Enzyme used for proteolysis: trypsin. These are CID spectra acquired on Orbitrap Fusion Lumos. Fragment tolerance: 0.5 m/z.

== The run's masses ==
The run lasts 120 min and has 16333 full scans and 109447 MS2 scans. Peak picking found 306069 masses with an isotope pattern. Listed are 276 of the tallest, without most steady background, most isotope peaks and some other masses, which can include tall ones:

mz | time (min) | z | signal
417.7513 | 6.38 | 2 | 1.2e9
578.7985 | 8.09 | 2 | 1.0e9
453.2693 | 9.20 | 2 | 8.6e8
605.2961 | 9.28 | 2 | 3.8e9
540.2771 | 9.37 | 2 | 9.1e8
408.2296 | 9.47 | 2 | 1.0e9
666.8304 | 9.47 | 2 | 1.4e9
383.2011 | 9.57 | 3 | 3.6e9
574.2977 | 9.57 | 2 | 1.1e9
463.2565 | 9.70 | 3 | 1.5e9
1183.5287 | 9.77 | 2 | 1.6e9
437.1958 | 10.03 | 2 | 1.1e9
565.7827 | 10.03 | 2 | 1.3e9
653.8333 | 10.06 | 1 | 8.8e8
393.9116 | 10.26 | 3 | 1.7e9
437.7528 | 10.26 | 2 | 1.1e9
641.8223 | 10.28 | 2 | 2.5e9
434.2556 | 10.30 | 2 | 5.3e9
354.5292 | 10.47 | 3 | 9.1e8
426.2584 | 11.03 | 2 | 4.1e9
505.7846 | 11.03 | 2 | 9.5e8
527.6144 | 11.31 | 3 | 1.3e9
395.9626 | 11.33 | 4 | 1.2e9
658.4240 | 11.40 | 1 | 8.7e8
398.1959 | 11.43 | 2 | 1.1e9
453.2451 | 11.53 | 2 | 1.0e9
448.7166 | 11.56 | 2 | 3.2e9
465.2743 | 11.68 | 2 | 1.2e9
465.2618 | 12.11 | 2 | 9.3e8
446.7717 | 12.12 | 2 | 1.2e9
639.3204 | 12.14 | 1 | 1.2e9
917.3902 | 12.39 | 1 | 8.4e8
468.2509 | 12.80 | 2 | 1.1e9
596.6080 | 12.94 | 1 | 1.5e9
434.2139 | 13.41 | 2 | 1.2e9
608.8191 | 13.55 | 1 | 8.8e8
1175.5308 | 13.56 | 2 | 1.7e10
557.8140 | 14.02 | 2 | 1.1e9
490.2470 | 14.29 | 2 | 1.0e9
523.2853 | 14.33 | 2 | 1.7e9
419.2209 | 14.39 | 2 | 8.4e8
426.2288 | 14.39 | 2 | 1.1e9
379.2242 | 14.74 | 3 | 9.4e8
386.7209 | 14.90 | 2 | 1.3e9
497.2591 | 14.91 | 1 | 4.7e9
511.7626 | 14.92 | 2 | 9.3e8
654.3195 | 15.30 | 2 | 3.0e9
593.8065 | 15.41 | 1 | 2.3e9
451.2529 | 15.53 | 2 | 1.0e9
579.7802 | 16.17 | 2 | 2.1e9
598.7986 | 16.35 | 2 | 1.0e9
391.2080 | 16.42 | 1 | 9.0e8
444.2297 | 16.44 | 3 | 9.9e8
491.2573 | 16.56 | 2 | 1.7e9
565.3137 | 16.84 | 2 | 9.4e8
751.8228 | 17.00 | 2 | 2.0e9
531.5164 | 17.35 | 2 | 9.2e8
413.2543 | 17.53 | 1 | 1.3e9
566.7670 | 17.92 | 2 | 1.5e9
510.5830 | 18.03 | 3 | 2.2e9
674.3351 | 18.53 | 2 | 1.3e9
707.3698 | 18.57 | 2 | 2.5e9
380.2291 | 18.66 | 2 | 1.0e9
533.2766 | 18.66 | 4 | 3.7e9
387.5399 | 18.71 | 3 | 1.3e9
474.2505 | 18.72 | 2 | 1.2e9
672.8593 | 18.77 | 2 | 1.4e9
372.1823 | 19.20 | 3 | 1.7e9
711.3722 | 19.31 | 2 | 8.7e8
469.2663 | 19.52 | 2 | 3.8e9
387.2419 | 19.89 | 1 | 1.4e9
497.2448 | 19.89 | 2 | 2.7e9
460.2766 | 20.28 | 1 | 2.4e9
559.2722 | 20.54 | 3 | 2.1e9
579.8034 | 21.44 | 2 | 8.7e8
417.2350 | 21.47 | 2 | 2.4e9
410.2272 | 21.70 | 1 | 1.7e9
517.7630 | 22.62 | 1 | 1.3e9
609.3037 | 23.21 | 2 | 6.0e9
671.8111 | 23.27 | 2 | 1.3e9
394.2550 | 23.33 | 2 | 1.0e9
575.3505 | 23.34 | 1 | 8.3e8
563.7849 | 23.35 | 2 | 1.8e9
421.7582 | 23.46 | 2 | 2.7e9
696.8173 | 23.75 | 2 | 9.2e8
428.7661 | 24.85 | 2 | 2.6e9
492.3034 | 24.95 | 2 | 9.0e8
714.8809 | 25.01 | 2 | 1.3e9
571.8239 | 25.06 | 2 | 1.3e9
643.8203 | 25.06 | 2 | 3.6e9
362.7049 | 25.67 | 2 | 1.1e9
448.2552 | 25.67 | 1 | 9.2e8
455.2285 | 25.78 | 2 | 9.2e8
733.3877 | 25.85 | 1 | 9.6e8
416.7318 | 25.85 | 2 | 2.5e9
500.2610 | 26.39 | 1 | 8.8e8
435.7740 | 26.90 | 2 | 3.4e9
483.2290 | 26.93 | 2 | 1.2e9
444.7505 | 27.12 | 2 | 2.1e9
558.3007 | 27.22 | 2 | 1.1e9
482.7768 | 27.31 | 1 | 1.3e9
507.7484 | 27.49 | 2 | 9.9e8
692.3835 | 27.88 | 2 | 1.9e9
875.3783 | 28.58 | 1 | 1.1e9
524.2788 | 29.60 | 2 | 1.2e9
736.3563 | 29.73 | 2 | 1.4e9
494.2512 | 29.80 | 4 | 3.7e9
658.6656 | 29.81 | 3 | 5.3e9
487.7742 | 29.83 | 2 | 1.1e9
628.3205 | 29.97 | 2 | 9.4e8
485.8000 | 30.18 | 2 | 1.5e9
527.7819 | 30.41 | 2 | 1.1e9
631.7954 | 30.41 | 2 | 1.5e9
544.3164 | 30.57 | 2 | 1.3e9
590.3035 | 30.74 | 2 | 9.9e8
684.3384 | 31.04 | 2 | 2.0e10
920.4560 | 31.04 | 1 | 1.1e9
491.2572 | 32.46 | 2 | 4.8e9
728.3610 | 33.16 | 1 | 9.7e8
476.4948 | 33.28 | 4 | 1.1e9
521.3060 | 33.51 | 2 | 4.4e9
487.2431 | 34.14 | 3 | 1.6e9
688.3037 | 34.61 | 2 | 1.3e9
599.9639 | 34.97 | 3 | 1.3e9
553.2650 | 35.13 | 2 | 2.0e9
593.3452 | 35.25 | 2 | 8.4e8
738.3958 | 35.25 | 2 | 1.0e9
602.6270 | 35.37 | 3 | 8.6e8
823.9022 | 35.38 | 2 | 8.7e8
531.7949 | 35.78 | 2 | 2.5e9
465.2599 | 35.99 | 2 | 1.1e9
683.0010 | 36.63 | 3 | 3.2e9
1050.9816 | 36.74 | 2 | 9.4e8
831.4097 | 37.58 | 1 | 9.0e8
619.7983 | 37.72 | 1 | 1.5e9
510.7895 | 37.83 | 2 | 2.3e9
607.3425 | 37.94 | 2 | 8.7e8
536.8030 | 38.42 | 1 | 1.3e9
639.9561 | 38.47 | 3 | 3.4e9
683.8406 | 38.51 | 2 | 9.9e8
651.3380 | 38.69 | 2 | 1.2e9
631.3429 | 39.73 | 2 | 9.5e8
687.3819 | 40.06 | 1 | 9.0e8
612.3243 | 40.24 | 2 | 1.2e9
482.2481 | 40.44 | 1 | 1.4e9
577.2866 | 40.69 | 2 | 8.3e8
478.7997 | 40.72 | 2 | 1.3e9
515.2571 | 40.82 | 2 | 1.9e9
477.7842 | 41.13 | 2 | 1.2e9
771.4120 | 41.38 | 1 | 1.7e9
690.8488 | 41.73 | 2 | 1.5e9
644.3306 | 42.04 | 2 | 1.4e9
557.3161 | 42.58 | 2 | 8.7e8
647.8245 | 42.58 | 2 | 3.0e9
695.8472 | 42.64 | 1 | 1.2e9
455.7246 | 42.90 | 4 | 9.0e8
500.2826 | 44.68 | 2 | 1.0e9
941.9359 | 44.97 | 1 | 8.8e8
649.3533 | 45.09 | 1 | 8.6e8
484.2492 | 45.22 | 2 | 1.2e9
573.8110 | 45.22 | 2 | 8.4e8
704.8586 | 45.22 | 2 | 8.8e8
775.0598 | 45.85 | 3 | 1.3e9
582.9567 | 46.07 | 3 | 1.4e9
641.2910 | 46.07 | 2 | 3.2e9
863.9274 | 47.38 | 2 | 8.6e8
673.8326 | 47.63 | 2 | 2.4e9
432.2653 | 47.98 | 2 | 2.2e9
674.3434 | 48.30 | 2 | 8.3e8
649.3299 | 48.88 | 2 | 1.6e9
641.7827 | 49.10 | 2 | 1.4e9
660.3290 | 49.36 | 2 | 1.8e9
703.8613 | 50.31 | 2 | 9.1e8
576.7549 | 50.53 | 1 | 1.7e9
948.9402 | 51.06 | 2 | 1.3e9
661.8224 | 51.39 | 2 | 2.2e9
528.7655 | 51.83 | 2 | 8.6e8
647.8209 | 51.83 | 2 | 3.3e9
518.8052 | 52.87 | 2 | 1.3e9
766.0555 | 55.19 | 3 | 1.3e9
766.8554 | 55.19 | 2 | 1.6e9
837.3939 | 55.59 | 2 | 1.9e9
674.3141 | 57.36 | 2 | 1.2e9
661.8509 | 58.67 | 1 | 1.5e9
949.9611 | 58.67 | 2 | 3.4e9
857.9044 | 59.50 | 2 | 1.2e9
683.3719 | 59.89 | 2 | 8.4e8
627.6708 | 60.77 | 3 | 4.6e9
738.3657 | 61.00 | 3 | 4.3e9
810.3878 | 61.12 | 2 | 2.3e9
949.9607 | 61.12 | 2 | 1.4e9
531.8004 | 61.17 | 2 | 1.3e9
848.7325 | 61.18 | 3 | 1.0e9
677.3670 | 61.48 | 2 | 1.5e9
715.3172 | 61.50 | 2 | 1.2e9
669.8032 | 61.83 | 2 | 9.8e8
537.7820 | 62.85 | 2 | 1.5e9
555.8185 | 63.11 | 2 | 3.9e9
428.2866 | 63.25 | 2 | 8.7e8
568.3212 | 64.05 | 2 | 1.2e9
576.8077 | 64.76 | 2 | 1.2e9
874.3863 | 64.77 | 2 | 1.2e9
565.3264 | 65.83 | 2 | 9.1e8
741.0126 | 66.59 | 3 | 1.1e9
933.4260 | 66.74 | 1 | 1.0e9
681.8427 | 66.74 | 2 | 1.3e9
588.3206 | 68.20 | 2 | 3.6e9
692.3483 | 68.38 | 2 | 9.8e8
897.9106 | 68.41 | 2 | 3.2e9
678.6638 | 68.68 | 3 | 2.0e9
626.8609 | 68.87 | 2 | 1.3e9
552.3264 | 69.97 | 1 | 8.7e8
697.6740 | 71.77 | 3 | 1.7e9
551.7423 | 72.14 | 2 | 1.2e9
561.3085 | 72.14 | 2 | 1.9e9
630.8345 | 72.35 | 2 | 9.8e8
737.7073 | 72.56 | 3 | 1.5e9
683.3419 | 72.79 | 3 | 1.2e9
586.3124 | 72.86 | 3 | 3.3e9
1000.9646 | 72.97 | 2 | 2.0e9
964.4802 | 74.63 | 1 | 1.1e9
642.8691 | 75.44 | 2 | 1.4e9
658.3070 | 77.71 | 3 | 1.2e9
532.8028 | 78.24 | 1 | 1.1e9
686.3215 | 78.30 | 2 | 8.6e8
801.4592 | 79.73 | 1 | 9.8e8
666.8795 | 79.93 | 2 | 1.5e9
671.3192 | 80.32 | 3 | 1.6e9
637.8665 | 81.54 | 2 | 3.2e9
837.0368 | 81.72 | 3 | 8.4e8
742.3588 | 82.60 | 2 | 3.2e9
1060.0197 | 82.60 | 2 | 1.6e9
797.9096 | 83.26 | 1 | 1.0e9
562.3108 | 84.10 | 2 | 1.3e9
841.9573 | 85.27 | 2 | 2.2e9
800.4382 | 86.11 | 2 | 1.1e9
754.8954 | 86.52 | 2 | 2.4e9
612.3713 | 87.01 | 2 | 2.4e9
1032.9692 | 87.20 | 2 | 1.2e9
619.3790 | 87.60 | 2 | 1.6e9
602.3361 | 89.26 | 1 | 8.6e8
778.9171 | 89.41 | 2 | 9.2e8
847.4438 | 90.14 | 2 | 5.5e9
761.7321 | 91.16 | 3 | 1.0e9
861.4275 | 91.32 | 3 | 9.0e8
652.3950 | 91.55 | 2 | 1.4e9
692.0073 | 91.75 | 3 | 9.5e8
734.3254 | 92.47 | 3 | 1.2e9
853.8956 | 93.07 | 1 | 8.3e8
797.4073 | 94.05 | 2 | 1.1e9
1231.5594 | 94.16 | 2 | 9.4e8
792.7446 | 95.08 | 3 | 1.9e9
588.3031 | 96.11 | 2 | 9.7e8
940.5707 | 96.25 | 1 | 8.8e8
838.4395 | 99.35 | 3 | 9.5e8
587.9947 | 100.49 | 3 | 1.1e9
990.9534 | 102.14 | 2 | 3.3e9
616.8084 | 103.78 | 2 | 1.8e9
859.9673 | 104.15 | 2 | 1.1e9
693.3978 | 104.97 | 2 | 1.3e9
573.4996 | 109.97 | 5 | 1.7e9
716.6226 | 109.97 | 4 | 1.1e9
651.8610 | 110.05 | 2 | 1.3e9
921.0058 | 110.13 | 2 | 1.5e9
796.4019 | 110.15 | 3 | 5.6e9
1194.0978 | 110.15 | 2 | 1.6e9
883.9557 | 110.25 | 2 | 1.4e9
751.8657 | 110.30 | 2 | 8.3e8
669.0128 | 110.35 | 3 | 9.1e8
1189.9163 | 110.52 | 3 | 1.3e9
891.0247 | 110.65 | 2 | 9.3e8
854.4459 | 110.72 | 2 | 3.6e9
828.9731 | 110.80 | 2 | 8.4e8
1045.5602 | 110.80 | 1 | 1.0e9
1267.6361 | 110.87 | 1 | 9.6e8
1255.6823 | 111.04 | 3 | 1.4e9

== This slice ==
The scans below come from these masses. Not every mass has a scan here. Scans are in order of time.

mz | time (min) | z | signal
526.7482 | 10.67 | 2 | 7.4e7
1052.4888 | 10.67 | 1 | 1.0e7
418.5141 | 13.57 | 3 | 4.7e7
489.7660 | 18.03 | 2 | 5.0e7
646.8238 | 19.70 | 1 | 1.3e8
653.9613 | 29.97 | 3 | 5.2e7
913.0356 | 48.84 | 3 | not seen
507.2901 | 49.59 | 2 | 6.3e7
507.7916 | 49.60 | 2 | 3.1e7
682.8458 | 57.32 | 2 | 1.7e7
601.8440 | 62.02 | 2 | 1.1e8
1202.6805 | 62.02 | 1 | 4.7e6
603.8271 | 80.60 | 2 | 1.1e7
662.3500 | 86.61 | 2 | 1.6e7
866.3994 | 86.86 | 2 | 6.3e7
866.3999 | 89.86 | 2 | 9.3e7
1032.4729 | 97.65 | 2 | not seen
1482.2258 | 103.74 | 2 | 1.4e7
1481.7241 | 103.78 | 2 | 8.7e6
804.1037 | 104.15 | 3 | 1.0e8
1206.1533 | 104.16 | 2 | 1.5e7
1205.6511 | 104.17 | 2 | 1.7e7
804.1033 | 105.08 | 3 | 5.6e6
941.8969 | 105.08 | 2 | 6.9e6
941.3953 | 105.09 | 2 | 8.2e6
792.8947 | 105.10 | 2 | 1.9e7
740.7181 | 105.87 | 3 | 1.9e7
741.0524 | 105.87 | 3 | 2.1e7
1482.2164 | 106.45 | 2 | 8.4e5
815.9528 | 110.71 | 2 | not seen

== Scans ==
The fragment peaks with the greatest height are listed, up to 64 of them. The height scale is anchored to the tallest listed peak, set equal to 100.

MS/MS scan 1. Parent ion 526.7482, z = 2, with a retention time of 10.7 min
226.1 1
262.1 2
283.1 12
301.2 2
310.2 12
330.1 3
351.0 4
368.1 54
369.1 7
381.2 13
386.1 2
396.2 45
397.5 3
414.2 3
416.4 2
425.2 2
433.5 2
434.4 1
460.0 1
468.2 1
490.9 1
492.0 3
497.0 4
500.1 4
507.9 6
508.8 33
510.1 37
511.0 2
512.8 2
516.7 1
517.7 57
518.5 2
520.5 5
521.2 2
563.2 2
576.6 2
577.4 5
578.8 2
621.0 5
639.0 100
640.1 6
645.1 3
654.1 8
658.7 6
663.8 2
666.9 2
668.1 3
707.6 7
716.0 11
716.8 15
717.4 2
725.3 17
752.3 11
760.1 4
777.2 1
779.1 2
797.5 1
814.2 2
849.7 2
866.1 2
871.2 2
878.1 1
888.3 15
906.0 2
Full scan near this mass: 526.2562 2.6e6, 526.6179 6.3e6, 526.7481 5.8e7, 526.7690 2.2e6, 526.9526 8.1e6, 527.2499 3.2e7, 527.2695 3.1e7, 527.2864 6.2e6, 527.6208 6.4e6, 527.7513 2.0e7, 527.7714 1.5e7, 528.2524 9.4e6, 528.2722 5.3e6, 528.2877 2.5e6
Call: EGNIEEAYK
P(correct): 0.99
Peak assignments:
- 283.1: b3-H2O
- 301.2: b3
- 310.2: y2
- 381.2: y3
- 386.1: a4
- 396.2: b4-H2O
- 414.2: b4
- 510.1: y4
- 511.0: y4 iso1
- 517.7: precursor-H2O^2+
- 639.0: y5
- 640.1: y5 iso1
- 654.1: b6-H2O
- 725.3: b7-H2O
- 752.3: y6
- 888.3: b8-H2O

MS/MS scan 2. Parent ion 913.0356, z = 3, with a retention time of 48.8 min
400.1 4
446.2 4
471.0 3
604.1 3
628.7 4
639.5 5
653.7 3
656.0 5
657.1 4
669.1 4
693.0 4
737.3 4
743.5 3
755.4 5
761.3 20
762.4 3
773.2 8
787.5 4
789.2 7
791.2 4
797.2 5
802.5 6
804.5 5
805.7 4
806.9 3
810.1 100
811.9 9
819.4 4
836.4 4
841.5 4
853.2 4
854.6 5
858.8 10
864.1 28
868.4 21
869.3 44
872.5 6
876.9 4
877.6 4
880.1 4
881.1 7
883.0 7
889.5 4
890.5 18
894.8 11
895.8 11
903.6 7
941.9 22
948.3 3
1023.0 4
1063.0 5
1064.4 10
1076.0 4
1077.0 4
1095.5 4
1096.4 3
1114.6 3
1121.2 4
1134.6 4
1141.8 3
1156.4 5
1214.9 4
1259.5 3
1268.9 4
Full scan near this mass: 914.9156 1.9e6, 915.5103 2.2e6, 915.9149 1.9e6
Call: no confident match

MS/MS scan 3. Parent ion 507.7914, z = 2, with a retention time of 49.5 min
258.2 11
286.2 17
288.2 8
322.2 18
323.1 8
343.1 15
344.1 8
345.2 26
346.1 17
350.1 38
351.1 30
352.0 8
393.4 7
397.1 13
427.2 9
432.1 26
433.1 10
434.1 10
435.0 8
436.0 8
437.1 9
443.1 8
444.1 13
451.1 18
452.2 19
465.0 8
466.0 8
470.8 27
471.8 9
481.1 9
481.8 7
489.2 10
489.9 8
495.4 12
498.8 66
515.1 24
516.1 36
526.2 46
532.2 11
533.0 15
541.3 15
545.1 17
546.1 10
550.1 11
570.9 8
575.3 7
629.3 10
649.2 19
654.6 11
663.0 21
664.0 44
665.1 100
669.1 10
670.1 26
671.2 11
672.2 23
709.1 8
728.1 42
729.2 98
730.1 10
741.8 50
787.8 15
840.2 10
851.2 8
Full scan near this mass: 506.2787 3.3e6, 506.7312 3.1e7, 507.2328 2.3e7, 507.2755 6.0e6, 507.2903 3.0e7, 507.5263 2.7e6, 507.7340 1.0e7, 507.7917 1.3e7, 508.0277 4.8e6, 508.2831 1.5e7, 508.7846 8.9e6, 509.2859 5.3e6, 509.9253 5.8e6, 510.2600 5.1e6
Call: DGIGGVAVGIR as its M+1 isotope
P(correct): 0.98
Peak assignments:
- 258.2: y5^2+ or a3
- 288.2: y2
- 343.1: b4
- 345.2: y3
- 444.1: y4
- 481.1: b6-H2O
- 515.1: y5
- 669.1: b8
- 709.1: b9-NH3
- 728.1: y8

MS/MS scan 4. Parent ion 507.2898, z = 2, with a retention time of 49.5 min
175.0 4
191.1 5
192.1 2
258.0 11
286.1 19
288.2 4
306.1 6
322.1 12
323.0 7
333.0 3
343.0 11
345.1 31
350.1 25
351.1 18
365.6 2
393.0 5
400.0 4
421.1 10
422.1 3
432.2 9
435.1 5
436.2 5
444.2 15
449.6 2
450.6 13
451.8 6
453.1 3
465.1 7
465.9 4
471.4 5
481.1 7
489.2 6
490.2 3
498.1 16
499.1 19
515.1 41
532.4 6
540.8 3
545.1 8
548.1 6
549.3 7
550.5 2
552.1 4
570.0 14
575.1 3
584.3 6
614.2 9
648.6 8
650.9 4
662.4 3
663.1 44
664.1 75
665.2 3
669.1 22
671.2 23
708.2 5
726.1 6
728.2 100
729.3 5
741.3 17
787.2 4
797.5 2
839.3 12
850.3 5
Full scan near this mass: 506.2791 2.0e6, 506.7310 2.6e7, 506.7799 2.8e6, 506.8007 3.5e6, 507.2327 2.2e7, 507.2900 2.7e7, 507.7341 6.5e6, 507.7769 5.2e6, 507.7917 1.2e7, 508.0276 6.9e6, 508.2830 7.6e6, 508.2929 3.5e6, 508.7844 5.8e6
Call: DGIGGVAVGIR
P(correct): 0.99
Peak assignments:
- 175.0: y1
- 258.0: a3 or y5^2+
- 286.1: b3
- 288.2: y2
- 343.0: b4
- 345.1: y3
- 400.0: b5
- 421.1: y9^2+
- 444.2: y4
- 481.1: b6-H2O
- 499.1: b6
- 515.1: y5
- 552.1: b7-H2O
- 570.0: b7
- 614.2: y6
- 669.1: b8
- 671.2: y7
- 708.2: b9-H2O
- 728.2: y8
- 729.3: y8 iso1
- 839.3: b10

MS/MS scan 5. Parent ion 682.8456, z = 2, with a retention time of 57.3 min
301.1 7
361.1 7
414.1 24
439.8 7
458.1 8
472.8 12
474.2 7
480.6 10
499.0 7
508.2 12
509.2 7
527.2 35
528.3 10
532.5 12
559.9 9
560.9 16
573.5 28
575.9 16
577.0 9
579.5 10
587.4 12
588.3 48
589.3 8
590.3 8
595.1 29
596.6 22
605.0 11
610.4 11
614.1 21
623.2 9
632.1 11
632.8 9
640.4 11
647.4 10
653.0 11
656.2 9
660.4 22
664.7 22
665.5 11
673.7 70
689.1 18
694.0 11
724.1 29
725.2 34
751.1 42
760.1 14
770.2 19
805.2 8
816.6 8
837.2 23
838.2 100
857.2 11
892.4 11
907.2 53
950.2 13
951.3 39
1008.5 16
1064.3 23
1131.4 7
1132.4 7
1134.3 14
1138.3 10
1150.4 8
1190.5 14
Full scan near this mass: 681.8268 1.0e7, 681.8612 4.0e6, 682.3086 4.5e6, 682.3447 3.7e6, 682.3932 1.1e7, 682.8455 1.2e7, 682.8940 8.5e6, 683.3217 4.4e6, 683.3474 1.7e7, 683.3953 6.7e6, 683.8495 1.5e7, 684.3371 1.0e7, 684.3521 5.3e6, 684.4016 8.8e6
Call: SGVLGISGVSSDMR
P(correct): 0.99
Peak assignments:
- 414.1: b5
- 508.2: y4
- 527.2: b6
- 528.3: b6 iso1
- 595.1: y5
- 614.1: b7
- 673.7: precursor-H2O^2+
- 751.1: y7
- 770.2: b9
- 838.2: y8
- 857.2: b10
- 951.3: y9
- 1008.5: y10
- 1190.5: b13

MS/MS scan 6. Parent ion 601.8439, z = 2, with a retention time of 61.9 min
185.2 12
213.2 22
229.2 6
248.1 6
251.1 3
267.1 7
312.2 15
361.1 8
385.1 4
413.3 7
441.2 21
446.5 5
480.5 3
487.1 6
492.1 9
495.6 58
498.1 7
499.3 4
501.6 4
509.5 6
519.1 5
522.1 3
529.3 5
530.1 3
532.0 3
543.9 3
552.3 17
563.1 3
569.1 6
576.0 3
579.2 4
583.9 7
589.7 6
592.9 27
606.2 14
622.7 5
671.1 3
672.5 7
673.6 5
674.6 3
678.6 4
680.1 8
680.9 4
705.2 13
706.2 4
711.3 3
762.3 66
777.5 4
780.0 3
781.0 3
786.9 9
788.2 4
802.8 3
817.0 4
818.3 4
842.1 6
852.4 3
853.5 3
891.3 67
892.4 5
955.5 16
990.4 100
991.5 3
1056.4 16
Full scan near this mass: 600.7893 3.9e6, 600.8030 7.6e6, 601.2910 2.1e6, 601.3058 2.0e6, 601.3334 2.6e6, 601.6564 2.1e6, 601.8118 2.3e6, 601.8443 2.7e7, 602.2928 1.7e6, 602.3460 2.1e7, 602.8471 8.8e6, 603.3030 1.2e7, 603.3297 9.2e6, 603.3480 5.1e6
Call: VLVEGVNMLTK
P(correct): 0.99
Peak assignments:
- 213.2: b2
- 248.1: y2
- 312.2: b3
- 361.1: y3
- 441.2: b4
- 492.1: y4
- 495.6: y9^2+
- 498.1: b5
- 552.3: y10^2+
- 579.2: b6-H2O
- 592.9: precursor-H2O^2+
- 606.2: y5
- 705.2: y6
- 706.2: y6 iso1
- 711.3: b7
- 762.3: y7
- 891.3: y8
- 892.4: y8 iso1
- 955.5: b9
- 990.4: y9
- 991.5: y9 iso1
- 1056.4: b10

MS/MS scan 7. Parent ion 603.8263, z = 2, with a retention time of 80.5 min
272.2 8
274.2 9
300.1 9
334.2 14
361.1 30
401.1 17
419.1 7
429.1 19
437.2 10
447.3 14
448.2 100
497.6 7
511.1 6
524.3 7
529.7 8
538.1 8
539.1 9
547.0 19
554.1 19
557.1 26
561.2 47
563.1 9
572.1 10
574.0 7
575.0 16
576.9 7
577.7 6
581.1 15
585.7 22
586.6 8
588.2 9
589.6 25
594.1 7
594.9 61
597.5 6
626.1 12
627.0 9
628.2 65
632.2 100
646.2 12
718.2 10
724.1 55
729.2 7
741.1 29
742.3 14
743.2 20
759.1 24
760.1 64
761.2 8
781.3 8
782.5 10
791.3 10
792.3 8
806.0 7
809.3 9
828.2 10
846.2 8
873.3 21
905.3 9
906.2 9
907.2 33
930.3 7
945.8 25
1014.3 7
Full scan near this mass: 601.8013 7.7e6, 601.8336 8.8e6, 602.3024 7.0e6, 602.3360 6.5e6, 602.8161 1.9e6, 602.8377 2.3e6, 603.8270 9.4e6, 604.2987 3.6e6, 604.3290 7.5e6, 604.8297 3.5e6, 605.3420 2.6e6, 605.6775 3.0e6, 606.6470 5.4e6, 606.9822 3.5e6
Call: EGFLQALSSVR
P(correct): 0.99
Peak assignments:
- 274.2: y2
- 334.2: b3
- 361.1: y3
- 419.1: a4
- 429.1: b4-H2O
- 437.2: y8^2+
- 447.3: b4
- 448.2: y4
- 539.1: y10^2+
- 557.1: b5-H2O
- 561.2: y5
- 575.0: b5
- 594.9: precursor-H2O^2+
- 628.2: b6-H2O
- 632.2: y6
- 646.2: b6
- 741.1: b7-H2O
- 742.3: b7-H2O iso1
- 743.2: y7-NH3
- 759.1: b7
- 760.1: y7
- 761.2: y7 iso1
- 828.2: b8-H2O
- 846.2: b8
- 873.3: y8
- 1014.3: b10-H2O

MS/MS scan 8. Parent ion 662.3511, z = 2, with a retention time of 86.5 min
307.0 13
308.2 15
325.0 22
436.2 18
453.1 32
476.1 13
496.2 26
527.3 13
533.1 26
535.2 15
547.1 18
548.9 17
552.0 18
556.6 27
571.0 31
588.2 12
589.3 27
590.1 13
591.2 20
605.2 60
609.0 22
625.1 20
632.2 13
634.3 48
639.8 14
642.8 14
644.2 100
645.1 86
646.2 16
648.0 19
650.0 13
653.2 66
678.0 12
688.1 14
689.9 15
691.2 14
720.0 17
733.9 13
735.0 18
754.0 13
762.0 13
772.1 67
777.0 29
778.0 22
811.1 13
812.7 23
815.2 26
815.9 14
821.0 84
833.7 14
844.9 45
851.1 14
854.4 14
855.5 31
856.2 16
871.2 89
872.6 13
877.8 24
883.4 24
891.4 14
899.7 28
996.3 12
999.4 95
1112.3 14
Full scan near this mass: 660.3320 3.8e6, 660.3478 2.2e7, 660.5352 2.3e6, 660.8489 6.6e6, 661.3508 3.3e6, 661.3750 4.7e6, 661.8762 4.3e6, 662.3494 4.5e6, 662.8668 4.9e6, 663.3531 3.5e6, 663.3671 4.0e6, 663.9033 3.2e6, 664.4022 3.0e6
Call: NPLQVFESVYK
P(correct): 0.99
Peak assignments:
- 307.0: b3-H2O
- 308.2: b3-NH3
- 325.0: b3
- 436.2: b4-NH3 or y7^2+
- 453.1: b4
- 496.2: y4
- 535.2: b5-NH3
- 552.0: b5
- 556.6: y9^2+
- 605.2: y10^2+
- 625.1: y5
- 653.2: precursor-H2O^2+
- 772.1: y6
- 871.2: y7
- 999.4: y8
- 1112.3: y9

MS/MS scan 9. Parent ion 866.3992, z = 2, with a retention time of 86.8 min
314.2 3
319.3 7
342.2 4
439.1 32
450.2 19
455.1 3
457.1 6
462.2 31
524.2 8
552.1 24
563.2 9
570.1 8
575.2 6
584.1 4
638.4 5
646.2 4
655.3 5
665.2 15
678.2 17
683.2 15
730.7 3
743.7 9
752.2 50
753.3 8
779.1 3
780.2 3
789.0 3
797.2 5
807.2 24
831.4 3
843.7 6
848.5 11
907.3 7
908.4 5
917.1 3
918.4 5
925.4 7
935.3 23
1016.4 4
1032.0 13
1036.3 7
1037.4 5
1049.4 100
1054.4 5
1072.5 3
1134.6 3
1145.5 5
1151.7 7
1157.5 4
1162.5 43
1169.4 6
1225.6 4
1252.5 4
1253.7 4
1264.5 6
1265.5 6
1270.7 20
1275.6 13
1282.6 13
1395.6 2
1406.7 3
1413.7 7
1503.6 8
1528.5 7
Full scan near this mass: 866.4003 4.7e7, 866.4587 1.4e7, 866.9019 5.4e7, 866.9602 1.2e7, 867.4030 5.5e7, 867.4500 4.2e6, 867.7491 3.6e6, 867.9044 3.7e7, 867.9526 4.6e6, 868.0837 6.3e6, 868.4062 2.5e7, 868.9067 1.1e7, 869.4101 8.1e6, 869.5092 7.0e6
Call: EVC(+125.05)LLNQEDIMDGK
P(correct): 0.99
Peak assignments:
- 319.3: y3
- 439.1: b3-H2O
- 450.2: y4
- 457.1: b3
- 552.1: b4-H2O
- 563.2: y5
- 570.1: b4
- 638.4: y11^2+
- 655.3: a5
- 665.2: b5-H2O
- 678.2: y6
- 683.2: b5
- 752.2: y12^2+
- 780.2: b6-NH3
- 797.2: b6
- 807.2: y7
- 907.3: b7-H2O
- 918.4: y8-NH3
- 925.4: b7
- 935.3: y8
- 1036.3: b8-H2O
- 1049.4: y9
- 1054.4: b8
- 1145.5: y10-NH3
- 1162.5: y10
- 1169.4: b9
- 1264.5: b10-H2O
- 1275.6: y11
- 1282.6: b10
- 1395.6: b11-H2O
- 1413.7: b11
- 1503.6: y12
- 1528.5: b12

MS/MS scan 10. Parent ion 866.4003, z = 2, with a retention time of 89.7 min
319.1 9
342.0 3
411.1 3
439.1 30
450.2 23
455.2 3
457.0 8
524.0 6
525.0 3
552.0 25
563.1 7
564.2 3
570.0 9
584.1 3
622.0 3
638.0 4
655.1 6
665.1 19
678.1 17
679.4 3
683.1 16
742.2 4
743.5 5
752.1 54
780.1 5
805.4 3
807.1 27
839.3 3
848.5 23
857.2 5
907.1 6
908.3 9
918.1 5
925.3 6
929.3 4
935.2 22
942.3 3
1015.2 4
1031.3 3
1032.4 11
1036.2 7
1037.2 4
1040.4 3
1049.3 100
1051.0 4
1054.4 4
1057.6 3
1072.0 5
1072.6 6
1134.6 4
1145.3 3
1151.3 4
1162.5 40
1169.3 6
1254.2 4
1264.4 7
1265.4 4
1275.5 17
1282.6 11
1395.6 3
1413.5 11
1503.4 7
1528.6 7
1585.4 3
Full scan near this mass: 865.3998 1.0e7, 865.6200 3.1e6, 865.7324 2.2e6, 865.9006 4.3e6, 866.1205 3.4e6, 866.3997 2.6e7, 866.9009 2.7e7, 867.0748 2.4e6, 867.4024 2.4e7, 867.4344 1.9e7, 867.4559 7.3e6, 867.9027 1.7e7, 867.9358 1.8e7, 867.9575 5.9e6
The same precursor as scan 9, but 3 min later. The peaks in common include that scan's y6, y7, y8, y9, y10, y11, y12 and y12^2+.
Call: EVC(+125.05)LLNQEDIMDGK
P(correct): 0.99
Peak assignments:
- 319.1: y3
- 439.1: b3-H2O
- 450.2: y4
- 457.0: b3
- 552.0: b4-H2O
- 563.1: y5
- 564.2: y5 iso1
- 570.0: b4
- 655.1: a5
- 665.1: b5-H2O
- 678.1: y6
- 683.1: b5
- 752.1: y12^2+
- 780.1: b6-NH3
- 807.1: y7
- 908.3: b7-NH3
- 925.3: b7
- 935.2: y8
- 1031.3: y9-H2O
- 1032.4: y9-NH3
- 1036.2: b8-H2O
- 1037.2: b8-H2O iso1
- 1049.3: y9
- 1054.4: b8
- 1145.3: y10-NH3
- 1151.3: b9-H2O
- 1162.5: y10
- 1169.3: b9
- 1264.4: b10-H2O
- 1275.5: y11
- 1282.6: b10
- 1395.6: b11-H2O
- 1413.5: b11
- 1503.4: y12
- 1528.6: b12

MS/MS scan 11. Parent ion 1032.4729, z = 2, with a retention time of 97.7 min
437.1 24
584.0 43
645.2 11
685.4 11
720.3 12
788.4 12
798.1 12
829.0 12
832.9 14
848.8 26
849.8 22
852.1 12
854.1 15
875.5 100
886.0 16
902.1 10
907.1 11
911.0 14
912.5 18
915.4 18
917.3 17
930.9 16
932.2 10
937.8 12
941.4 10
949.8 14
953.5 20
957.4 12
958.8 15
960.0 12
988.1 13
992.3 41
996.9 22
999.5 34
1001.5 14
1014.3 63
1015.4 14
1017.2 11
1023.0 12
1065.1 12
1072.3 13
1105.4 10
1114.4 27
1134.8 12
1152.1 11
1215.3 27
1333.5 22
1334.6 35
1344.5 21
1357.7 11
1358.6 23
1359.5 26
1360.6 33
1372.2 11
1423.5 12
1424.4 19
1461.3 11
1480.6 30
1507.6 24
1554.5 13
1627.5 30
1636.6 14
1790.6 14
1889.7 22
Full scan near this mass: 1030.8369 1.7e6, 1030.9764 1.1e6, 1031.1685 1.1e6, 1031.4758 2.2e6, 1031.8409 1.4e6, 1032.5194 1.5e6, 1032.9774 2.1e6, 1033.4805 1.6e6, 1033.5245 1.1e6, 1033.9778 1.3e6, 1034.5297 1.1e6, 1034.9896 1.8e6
Call: GAWLEYETDSNDVFYVR
P(correct): 0.99
Peak assignments:
- 437.1: y3
- 584.0: y4
- 720.3: b6
- 798.1: y6
- 875.5: y14^2+
- 912.5: y7
- 932.2: b8-H2O
- 999.5: y8
- 1114.4: y9
- 1215.3: y10
- 1344.5: y11
- 1480.6: b13
- 1507.6: y12
- 1627.5: b14
- 1636.6: y13
- 1790.6: b15
- 1889.7: b16

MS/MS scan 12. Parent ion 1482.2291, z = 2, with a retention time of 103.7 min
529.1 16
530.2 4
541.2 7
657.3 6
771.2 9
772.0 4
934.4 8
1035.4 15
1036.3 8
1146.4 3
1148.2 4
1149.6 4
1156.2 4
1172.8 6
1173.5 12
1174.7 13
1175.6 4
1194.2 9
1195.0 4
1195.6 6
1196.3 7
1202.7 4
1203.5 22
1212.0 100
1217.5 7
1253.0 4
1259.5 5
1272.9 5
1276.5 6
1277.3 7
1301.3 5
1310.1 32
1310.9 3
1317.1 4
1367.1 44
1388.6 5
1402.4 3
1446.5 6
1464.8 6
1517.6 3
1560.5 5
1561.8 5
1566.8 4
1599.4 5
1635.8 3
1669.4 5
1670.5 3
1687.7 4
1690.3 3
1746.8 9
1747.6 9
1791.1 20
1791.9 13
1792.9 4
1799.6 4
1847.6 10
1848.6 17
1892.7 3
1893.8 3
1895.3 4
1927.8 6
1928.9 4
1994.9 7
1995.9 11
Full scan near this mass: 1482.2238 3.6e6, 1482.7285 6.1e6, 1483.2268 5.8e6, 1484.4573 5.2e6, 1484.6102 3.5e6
Call: MVNPVPQTTFTGEN(+0.98)GLQLTYNGAPMPGK
P(correct): 0.80
Peak assignments:
- 529.1: y5
- 530.2: y5 iso1
- 541.2: b5
- 657.3: y7
- 771.2: y8
- 772.0: y8 iso1
- 934.4: y9
- 1035.4: y10
- 1036.3: y10 iso1
- 1203.5: y23-H2O^2+ or y23-NH3^2+
- 1212.0: y23^2+
- 1259.5: y12-NH3
- 1276.5: y12
- 1310.1: y25^2+
- 1367.1: y26^2+
- 1402.4: b13
- 1446.5: y14
- 1517.6: b14
- 1561.8: y15
- 1687.7: b16
- 1848.6: y18
- 1995.9: y19

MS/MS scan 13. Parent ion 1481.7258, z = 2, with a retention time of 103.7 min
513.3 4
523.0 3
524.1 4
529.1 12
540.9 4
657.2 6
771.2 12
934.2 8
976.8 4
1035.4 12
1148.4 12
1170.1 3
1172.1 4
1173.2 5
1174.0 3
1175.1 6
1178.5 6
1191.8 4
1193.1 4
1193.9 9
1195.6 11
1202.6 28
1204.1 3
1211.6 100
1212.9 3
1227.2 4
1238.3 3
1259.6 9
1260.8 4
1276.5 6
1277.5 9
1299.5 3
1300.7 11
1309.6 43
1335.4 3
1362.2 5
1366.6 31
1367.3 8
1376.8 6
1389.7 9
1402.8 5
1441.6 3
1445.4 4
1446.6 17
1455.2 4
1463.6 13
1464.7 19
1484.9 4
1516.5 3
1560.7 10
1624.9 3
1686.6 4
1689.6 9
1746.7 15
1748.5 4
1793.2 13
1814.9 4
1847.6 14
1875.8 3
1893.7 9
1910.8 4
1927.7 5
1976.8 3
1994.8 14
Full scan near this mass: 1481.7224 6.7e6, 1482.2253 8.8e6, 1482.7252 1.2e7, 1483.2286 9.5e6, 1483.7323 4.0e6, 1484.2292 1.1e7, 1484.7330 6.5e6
Call: MVNPVPQTTFTGENGLQLTYNGAPMPGK
P(correct): 0.99
Peak assignments:
- 513.3: a5
- 523.0: b5-H2O
- 524.1: b5-NH3
- 529.1: y5
- 657.2: y7
- 771.2: y8
- 934.2: y9
- 1035.4: y10
- 1148.4: y11
- 1202.6: y23-H2O^2+
- 1211.6: y23^2+
- 1259.6: y12-NH3
- 1276.5: y12
- 1300.7: y25-H2O^2+
- 1309.6: y25^2+
- 1366.6: y26^2+
- 1389.7: y13
- 1402.8: b13
- 1446.6: y14
- 1516.5: b14
- 1560.7: y15
- 1686.6: b16
- 1689.6: y16
- 1746.7: y17
- 1814.9: b17
- 1847.6: y18
- 1910.8: b18-NH3
- 1927.7: b18
- 1976.8: y19-H2O
- 1994.8: y19

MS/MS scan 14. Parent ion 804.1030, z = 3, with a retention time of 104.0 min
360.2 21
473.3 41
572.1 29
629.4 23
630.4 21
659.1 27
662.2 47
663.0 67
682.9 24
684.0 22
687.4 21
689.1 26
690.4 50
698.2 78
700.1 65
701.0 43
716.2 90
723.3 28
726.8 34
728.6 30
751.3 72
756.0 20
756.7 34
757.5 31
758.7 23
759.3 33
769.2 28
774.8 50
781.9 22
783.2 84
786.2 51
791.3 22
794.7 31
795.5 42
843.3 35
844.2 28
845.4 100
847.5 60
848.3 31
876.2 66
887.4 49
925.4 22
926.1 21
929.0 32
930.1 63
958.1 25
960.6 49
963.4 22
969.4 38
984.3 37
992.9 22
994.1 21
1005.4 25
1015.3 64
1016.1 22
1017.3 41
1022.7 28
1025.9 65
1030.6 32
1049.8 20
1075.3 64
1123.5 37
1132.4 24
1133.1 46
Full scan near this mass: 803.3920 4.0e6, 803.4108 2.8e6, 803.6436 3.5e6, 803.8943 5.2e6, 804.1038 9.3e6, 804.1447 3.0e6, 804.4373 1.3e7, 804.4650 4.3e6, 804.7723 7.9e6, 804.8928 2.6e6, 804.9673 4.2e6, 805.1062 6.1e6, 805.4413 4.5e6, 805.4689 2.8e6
Call: ALESPLYHIVSNAGLEGSVIVNK
P(correct): 0.99
Peak assignments:
- 360.2: y3
- 473.3: y4
- 659.1: y6
- 663.0: b12^2+
- 698.2: b13^2+
- 716.2: y7
- 726.8: b14^2+
- 845.4: y8
- 969.4: b19^2+
- 1005.4: y19^2+
- 1015.3: y10
- 1025.9: b20^2+
- 1123.5: b10
- 1133.1: b22^2+

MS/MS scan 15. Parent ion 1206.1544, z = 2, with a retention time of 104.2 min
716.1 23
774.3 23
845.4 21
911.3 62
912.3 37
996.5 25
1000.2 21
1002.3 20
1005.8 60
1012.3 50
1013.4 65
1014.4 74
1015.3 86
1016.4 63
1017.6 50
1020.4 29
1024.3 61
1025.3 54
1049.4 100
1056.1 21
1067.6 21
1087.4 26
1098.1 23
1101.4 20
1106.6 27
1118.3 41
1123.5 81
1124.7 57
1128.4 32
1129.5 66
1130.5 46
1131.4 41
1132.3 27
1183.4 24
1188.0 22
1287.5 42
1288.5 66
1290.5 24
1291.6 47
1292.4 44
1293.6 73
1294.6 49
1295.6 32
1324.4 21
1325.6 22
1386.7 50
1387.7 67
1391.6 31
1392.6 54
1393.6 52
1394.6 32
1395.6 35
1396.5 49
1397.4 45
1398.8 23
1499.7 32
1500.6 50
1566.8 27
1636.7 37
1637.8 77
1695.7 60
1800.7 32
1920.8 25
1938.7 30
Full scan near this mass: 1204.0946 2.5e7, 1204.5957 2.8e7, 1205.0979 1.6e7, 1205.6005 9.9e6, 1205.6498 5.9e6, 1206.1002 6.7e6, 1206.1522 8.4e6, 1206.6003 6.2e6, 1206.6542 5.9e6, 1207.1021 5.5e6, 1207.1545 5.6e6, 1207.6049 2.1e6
Call: ALESPLYHIVSNAGLEGSVIVNK as its M+1 isotope
P(correct): 0.80
Other contenders: ALESPLYHIVSN(+0.98)AGLEGSVIVNK (confidence 0.15)
Peak assignments (best match):
- 716.1: y7
- 774.3: b7
- 845.4: y8
- 911.3: b8
- 912.3: b8 iso1
- 996.5: a9 or y19-H2O^2+
- 1015.3: y10
- 1016.4: y10 iso1
- 1024.3: b9
- 1123.5: b10
- 1124.7: b10 iso1
- 1183.4: y12-NH3
- 1287.5: y13
- 1324.4: b12
- 1386.7: y14
- 1395.6: b13
- 1499.7: y15
- 1636.7: y16
- 1920.8: b19-NH3

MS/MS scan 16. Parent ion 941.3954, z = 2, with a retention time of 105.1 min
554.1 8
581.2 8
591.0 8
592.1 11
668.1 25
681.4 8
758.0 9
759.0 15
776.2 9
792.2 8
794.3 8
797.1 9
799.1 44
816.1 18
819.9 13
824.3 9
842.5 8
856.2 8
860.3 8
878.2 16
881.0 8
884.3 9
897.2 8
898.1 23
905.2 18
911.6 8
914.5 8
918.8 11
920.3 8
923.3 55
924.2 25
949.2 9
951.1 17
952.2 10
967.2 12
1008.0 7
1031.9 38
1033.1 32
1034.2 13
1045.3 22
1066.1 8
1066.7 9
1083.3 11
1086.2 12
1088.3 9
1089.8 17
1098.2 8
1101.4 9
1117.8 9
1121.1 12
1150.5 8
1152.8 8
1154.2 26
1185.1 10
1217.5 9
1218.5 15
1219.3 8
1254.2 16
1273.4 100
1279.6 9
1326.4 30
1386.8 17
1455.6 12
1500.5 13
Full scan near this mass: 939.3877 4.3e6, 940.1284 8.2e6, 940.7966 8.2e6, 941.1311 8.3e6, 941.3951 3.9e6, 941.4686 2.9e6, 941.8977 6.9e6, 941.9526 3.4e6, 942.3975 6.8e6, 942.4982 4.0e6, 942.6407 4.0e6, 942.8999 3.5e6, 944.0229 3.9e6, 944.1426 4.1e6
Call: SYMNIC(+125.05)FVMNDEYK
P(correct): 0.99
Peak assignments:
- 554.1: y4
- 581.2: a5
- 591.0: b5-H2O
- 592.1: b5-NH3
- 668.1: y5
- 799.1: y6
- 881.0: y7-NH3
- 898.1: y7
- 967.2: b7-NH3
- 1045.3: y8
- 1083.3: b8
- 1273.4: y9
- 1500.5: y11

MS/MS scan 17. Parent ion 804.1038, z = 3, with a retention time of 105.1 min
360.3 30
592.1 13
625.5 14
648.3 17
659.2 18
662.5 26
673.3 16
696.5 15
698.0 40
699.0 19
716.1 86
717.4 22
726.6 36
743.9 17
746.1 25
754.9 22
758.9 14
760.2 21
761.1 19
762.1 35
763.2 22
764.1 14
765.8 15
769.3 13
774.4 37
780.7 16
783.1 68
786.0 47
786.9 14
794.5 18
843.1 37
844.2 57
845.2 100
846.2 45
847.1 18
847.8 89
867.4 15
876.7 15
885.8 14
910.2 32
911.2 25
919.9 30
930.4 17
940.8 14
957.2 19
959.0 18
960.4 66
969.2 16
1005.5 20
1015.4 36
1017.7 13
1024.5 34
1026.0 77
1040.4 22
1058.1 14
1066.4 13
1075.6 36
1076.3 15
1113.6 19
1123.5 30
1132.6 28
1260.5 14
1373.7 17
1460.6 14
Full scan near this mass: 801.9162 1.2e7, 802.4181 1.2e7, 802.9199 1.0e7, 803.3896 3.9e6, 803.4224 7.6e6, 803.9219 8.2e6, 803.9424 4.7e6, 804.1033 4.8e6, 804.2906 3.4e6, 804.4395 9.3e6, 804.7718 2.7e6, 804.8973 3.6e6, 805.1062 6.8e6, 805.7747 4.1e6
Same precursor as scan 14. Shared peaks include scan 14's b14^2+, b20^2+, y3, y6, y7, y8, y10 and y19^2+.
Call: ALESPLYHIVSNAGLEGSVIVNK
P(correct): 0.99
Peak assignments:
- 360.3: y3
- 659.2: y6
- 698.0: b13^2+
- 716.1: y7
- 726.6: b14^2+
- 774.4: b7 or b15-H2O^2+
- 783.1: b15^2+
- 845.2: y8
- 846.2: y8 iso1
- 847.8: b16^2+
- 867.4: b17-H2O^2+
- 876.7: b17^2+
- 919.9: b18^2+
- 957.2: y18^2+
- 960.4: b19-H2O^2+
- 1005.5: y19^2+
- 1015.4: y10
- 1024.5: b9
- 1026.0: b20^2+
- 1066.4: b21-H2O^2+
- 1075.6: b21^2+
- 1113.6: y21^2+
- 1123.5: b10
- 1132.6: b22^2+

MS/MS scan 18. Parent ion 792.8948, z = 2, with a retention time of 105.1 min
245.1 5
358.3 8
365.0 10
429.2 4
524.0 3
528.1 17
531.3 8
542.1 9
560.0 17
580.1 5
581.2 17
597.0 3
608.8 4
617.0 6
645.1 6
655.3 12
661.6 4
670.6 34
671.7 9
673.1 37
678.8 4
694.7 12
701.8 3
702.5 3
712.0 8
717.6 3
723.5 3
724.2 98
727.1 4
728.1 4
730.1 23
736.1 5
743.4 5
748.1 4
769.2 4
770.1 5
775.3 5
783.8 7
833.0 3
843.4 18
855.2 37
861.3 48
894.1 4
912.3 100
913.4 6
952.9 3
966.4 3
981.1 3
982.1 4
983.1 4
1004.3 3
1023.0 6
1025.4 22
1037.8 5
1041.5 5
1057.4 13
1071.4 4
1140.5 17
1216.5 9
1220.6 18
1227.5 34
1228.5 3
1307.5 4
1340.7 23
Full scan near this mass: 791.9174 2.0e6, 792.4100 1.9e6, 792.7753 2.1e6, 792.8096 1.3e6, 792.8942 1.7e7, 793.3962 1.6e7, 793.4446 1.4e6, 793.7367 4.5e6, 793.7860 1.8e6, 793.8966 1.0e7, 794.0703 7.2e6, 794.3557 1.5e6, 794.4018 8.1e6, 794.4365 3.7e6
Call: MILSDLGMPVYSMK
P(correct): 0.99
Peak assignments:
- 245.1: b2
- 365.0: y3
- 528.1: y4
- 542.1: b5-H2O
- 560.0: b5
- 645.1: a6
- 655.3: b6-H2O
- 670.6: y12^2+
- 673.1: b6
- 724.2: y6
- 730.1: b7
- 783.8: precursor-H2O^2+
- 843.4: b8-H2O
- 855.2: y7
- 861.3: b8
- 912.3: y8
- 913.4: y8 iso1
- 1025.4: y9
- 1057.4: b10
- 1140.5: y10
- 1220.6: b11
- 1227.5: y11
- 1228.5: y11 iso1
- 1307.5: b12
- 1340.7: y12

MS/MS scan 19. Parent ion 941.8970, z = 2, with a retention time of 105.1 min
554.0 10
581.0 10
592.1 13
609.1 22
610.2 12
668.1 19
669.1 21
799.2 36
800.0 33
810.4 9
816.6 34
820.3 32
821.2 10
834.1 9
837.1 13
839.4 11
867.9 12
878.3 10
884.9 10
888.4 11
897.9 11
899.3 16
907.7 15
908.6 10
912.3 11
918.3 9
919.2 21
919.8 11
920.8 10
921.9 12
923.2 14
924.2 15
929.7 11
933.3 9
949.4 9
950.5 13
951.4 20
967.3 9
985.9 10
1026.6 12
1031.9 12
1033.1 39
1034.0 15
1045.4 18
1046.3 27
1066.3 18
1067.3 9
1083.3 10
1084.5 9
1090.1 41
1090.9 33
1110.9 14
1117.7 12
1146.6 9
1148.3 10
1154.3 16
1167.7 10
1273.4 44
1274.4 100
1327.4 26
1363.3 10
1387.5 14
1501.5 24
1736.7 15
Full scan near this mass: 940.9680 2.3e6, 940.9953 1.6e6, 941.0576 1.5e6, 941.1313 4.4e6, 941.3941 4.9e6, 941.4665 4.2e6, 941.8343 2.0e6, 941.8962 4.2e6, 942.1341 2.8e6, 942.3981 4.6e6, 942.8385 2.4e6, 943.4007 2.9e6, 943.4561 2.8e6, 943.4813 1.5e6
Call: SYMNIC(+125.05)FVMNDEYK as its M+1 isotope
P(correct): 0.75
Other contenders: SYMNIC(+125.05)FVMN(+0.98)DEYK (confidence 0.15); SYMN(+0.98)IC(+125.05)FVMNDEYK (confidence 0.10)
Peak assignments (best match):
- 554.0: y4
- 592.1: b5-NH3
- 609.1: b5
- 668.1: y5
- 799.2: y6
- 816.6: y12^2+
- 820.3: b6-NH3
- 821.2: b6-NH3 iso1
- 837.1: b6
- 897.9: y13^2+
- 967.3: b7-NH3
- 1045.4: y8
- 1066.3: b8-NH3
- 1067.3: b8-NH3 iso1
- 1083.3: b8
- 1273.4: y9

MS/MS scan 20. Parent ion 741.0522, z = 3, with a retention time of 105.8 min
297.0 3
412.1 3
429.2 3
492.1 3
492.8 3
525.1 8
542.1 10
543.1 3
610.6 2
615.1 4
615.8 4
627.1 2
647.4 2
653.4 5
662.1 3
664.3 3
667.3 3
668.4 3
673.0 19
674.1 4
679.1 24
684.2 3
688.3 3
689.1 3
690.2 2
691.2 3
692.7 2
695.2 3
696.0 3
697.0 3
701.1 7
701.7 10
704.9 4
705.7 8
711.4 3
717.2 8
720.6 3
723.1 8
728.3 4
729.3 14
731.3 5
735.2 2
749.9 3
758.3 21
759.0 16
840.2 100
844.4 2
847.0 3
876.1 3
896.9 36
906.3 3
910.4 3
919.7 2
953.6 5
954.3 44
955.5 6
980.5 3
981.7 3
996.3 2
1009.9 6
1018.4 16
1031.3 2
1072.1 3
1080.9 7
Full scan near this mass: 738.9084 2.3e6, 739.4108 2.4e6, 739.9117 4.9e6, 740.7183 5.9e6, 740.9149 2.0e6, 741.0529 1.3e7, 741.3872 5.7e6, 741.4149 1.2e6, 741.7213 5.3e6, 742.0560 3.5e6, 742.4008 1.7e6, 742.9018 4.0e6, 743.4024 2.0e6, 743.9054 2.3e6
Call: ANQDLYNGDFVPLLESIRR as its M+1 isotope
P(correct): 0.95
Peak assignments:
- 297.0: b3-NH3
- 412.1: b4-NH3
- 429.2: b4
- 542.1: b5
- 543.1: b5 iso1
- 673.0: y11^2+
- 679.1: y17^3+
- 701.7: y12^2+
- 758.3: y13^2+
- 840.2: y14^2+
- 876.1: b8
- 896.9: y15^2+
- 954.3: y16^2+
- 1018.4: y17^2+

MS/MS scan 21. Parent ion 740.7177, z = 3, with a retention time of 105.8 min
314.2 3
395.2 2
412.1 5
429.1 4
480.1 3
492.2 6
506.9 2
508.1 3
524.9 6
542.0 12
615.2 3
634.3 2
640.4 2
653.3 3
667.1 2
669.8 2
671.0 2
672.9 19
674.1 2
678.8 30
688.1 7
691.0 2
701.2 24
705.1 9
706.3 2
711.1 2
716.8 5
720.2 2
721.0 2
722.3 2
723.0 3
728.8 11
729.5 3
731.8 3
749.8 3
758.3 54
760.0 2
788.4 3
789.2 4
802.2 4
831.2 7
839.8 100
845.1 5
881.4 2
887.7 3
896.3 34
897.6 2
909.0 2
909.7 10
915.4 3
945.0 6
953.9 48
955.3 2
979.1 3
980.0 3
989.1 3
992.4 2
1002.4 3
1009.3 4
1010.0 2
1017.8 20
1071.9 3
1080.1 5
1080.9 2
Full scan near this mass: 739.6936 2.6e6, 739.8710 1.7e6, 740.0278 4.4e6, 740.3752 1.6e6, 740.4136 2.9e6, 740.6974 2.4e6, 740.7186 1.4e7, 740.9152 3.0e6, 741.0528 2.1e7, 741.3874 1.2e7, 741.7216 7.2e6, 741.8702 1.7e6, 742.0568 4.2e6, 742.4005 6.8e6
Call: ANQDLYNGDFVPLLESIRR
P(correct): 0.99
Peak assignments:
- 412.1: b4-NH3
- 429.1: b4
- 542.0: b5 or y9^2+
- 615.2: y10^2+
- 672.9: y11^2+
- 688.1: b6-NH3
- 701.2: y12^2+
- 705.1: b6
- 706.3: b6 iso1
- 758.3: y13^2+
- 802.2: b7-NH3
- 839.8: y14^2+
- 896.3: y15^2+
- 953.9: y16^2+
- 1017.8: y17^2+

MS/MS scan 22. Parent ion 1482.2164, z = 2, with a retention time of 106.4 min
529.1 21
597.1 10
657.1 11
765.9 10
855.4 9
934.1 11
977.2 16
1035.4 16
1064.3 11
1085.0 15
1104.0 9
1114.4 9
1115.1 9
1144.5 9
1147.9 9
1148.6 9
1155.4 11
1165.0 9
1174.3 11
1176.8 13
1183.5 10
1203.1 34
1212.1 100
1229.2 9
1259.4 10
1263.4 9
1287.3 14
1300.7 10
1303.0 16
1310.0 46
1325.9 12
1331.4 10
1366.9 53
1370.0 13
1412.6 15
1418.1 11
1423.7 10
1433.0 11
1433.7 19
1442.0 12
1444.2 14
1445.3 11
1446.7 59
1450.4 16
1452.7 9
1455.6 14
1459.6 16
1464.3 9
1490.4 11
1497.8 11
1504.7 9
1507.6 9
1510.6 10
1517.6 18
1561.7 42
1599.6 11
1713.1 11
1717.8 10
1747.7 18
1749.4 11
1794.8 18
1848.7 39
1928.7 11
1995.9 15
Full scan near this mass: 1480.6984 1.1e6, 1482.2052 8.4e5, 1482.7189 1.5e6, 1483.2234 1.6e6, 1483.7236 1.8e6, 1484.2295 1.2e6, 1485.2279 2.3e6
Relative to scan 13, the neutral mass is about 0.98 Da heavier. Shared peaks include scan 13's y5, y7, y9, y10, y11, y14, y25^2+ and y26^2+.
Call: MVNPVPQTTFTGEN(+0.98)GLQLTYNGAPMPGK
P(correct): 0.90
Peak assignments:
- 529.1: y5
- 657.1: y7
- 934.1: y9
- 1035.4: y10
- 1148.6: y11
- 1203.1: y23-H2O^2+
- 1212.1: y23^2+
- 1310.0: y25^2+
- 1366.9: y26^2+
- 1446.7: y14
- 1517.6: b14
- 1561.7: y15
- 1747.7: y17
- 1848.7: y18
- 1928.7: b18
- 1995.9: y19

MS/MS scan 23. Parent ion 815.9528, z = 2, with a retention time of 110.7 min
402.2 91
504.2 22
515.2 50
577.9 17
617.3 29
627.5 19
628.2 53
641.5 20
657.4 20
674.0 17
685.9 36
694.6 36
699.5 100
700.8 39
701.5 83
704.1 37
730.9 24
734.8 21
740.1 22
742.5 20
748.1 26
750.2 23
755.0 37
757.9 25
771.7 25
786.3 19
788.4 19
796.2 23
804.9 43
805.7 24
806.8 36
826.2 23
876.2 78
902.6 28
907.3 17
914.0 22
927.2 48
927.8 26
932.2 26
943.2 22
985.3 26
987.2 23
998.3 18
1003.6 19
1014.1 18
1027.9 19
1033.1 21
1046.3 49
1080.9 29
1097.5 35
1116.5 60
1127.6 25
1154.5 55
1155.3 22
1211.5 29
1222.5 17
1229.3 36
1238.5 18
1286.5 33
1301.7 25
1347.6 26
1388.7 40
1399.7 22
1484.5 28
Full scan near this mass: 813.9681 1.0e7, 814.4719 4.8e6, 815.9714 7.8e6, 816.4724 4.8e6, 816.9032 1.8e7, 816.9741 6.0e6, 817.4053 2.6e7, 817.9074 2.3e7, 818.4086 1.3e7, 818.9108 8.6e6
Call: IESFGGIDIALLGIGR
P(correct): 0.90
Peak assignments:
- 402.2: y4
- 515.2: y5
- 577.9: y12^2+
- 628.2: y6
- 699.5: y7
- 704.1: b7
- 806.8: precursor-H2O^2+
- 927.2: y9
- 932.2: b9
- 985.3: b10-H2O
- 1003.6: b10
- 1097.5: y11
- 1116.5: b11
- 1154.5: y12
- 1155.3: y12 iso1
- 1211.5: b12-H2O
- 1229.3: b12
- 1286.5: b13
- 1301.7: y13
- 1388.7: y14
- 1399.7: b14

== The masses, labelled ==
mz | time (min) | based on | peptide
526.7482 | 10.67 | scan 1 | EGNIEEAYK
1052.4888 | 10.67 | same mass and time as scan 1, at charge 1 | EGNIEEAYK
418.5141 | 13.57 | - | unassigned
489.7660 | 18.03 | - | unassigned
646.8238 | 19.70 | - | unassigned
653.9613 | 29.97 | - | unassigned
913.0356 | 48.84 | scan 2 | unassigned
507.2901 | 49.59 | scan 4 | DGIGGVAVGIR
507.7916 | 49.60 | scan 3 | DGIGGVAVGIR as its M+1 isotope
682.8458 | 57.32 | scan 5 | SGVLGISGVSSDMR
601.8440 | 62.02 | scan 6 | VLVEGVNMLTK
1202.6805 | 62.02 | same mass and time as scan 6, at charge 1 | VLVEGVNMLTK
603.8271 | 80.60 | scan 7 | EGFLQALSSVR
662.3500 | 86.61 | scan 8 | NPLQVFESVYK
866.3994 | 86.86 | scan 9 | EVC(+125.05)LLNQEDIMDGK
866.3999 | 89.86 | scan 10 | EVC(+125.05)LLNQEDIMDGK
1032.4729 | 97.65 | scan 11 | GAWLEYETDSNDVFYVR
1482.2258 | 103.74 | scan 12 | MVNPVPQTTFTGEN(+0.98)GLQLTYNGAPMPGK (uncertain)
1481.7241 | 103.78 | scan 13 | MVNPVPQTTFTGENGLQLTYNGAPMPGK
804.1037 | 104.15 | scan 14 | ALESPLYHIVSNAGLEGSVIVNK
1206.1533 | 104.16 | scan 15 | ALESPLYHIVSNAGLEGSVIVNK as its M+1 isotope (uncertain)
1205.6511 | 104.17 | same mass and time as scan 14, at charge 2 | ALESPLYHIVSNAGLEGSVIVNK
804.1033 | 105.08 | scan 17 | ALESPLYHIVSNAGLEGSVIVNK
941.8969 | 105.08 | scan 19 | SYMNIC(+125.05)FVMNDEYK as its M+1 isotope (uncertain)
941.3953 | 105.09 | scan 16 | SYMNIC(+125.05)FVMNDEYK
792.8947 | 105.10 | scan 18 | MILSDLGMPVYSMK
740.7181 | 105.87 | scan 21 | ANQDLYNGDFVPLLESIRR
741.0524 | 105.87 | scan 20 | ANQDLYNGDFVPLLESIRR as its M+1 isotope
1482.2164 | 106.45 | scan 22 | MVNPVPQTTFTGEN(+0.98)GLQLTYNGAPMPGK
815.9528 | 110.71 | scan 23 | IESFGGIDIALLGIGR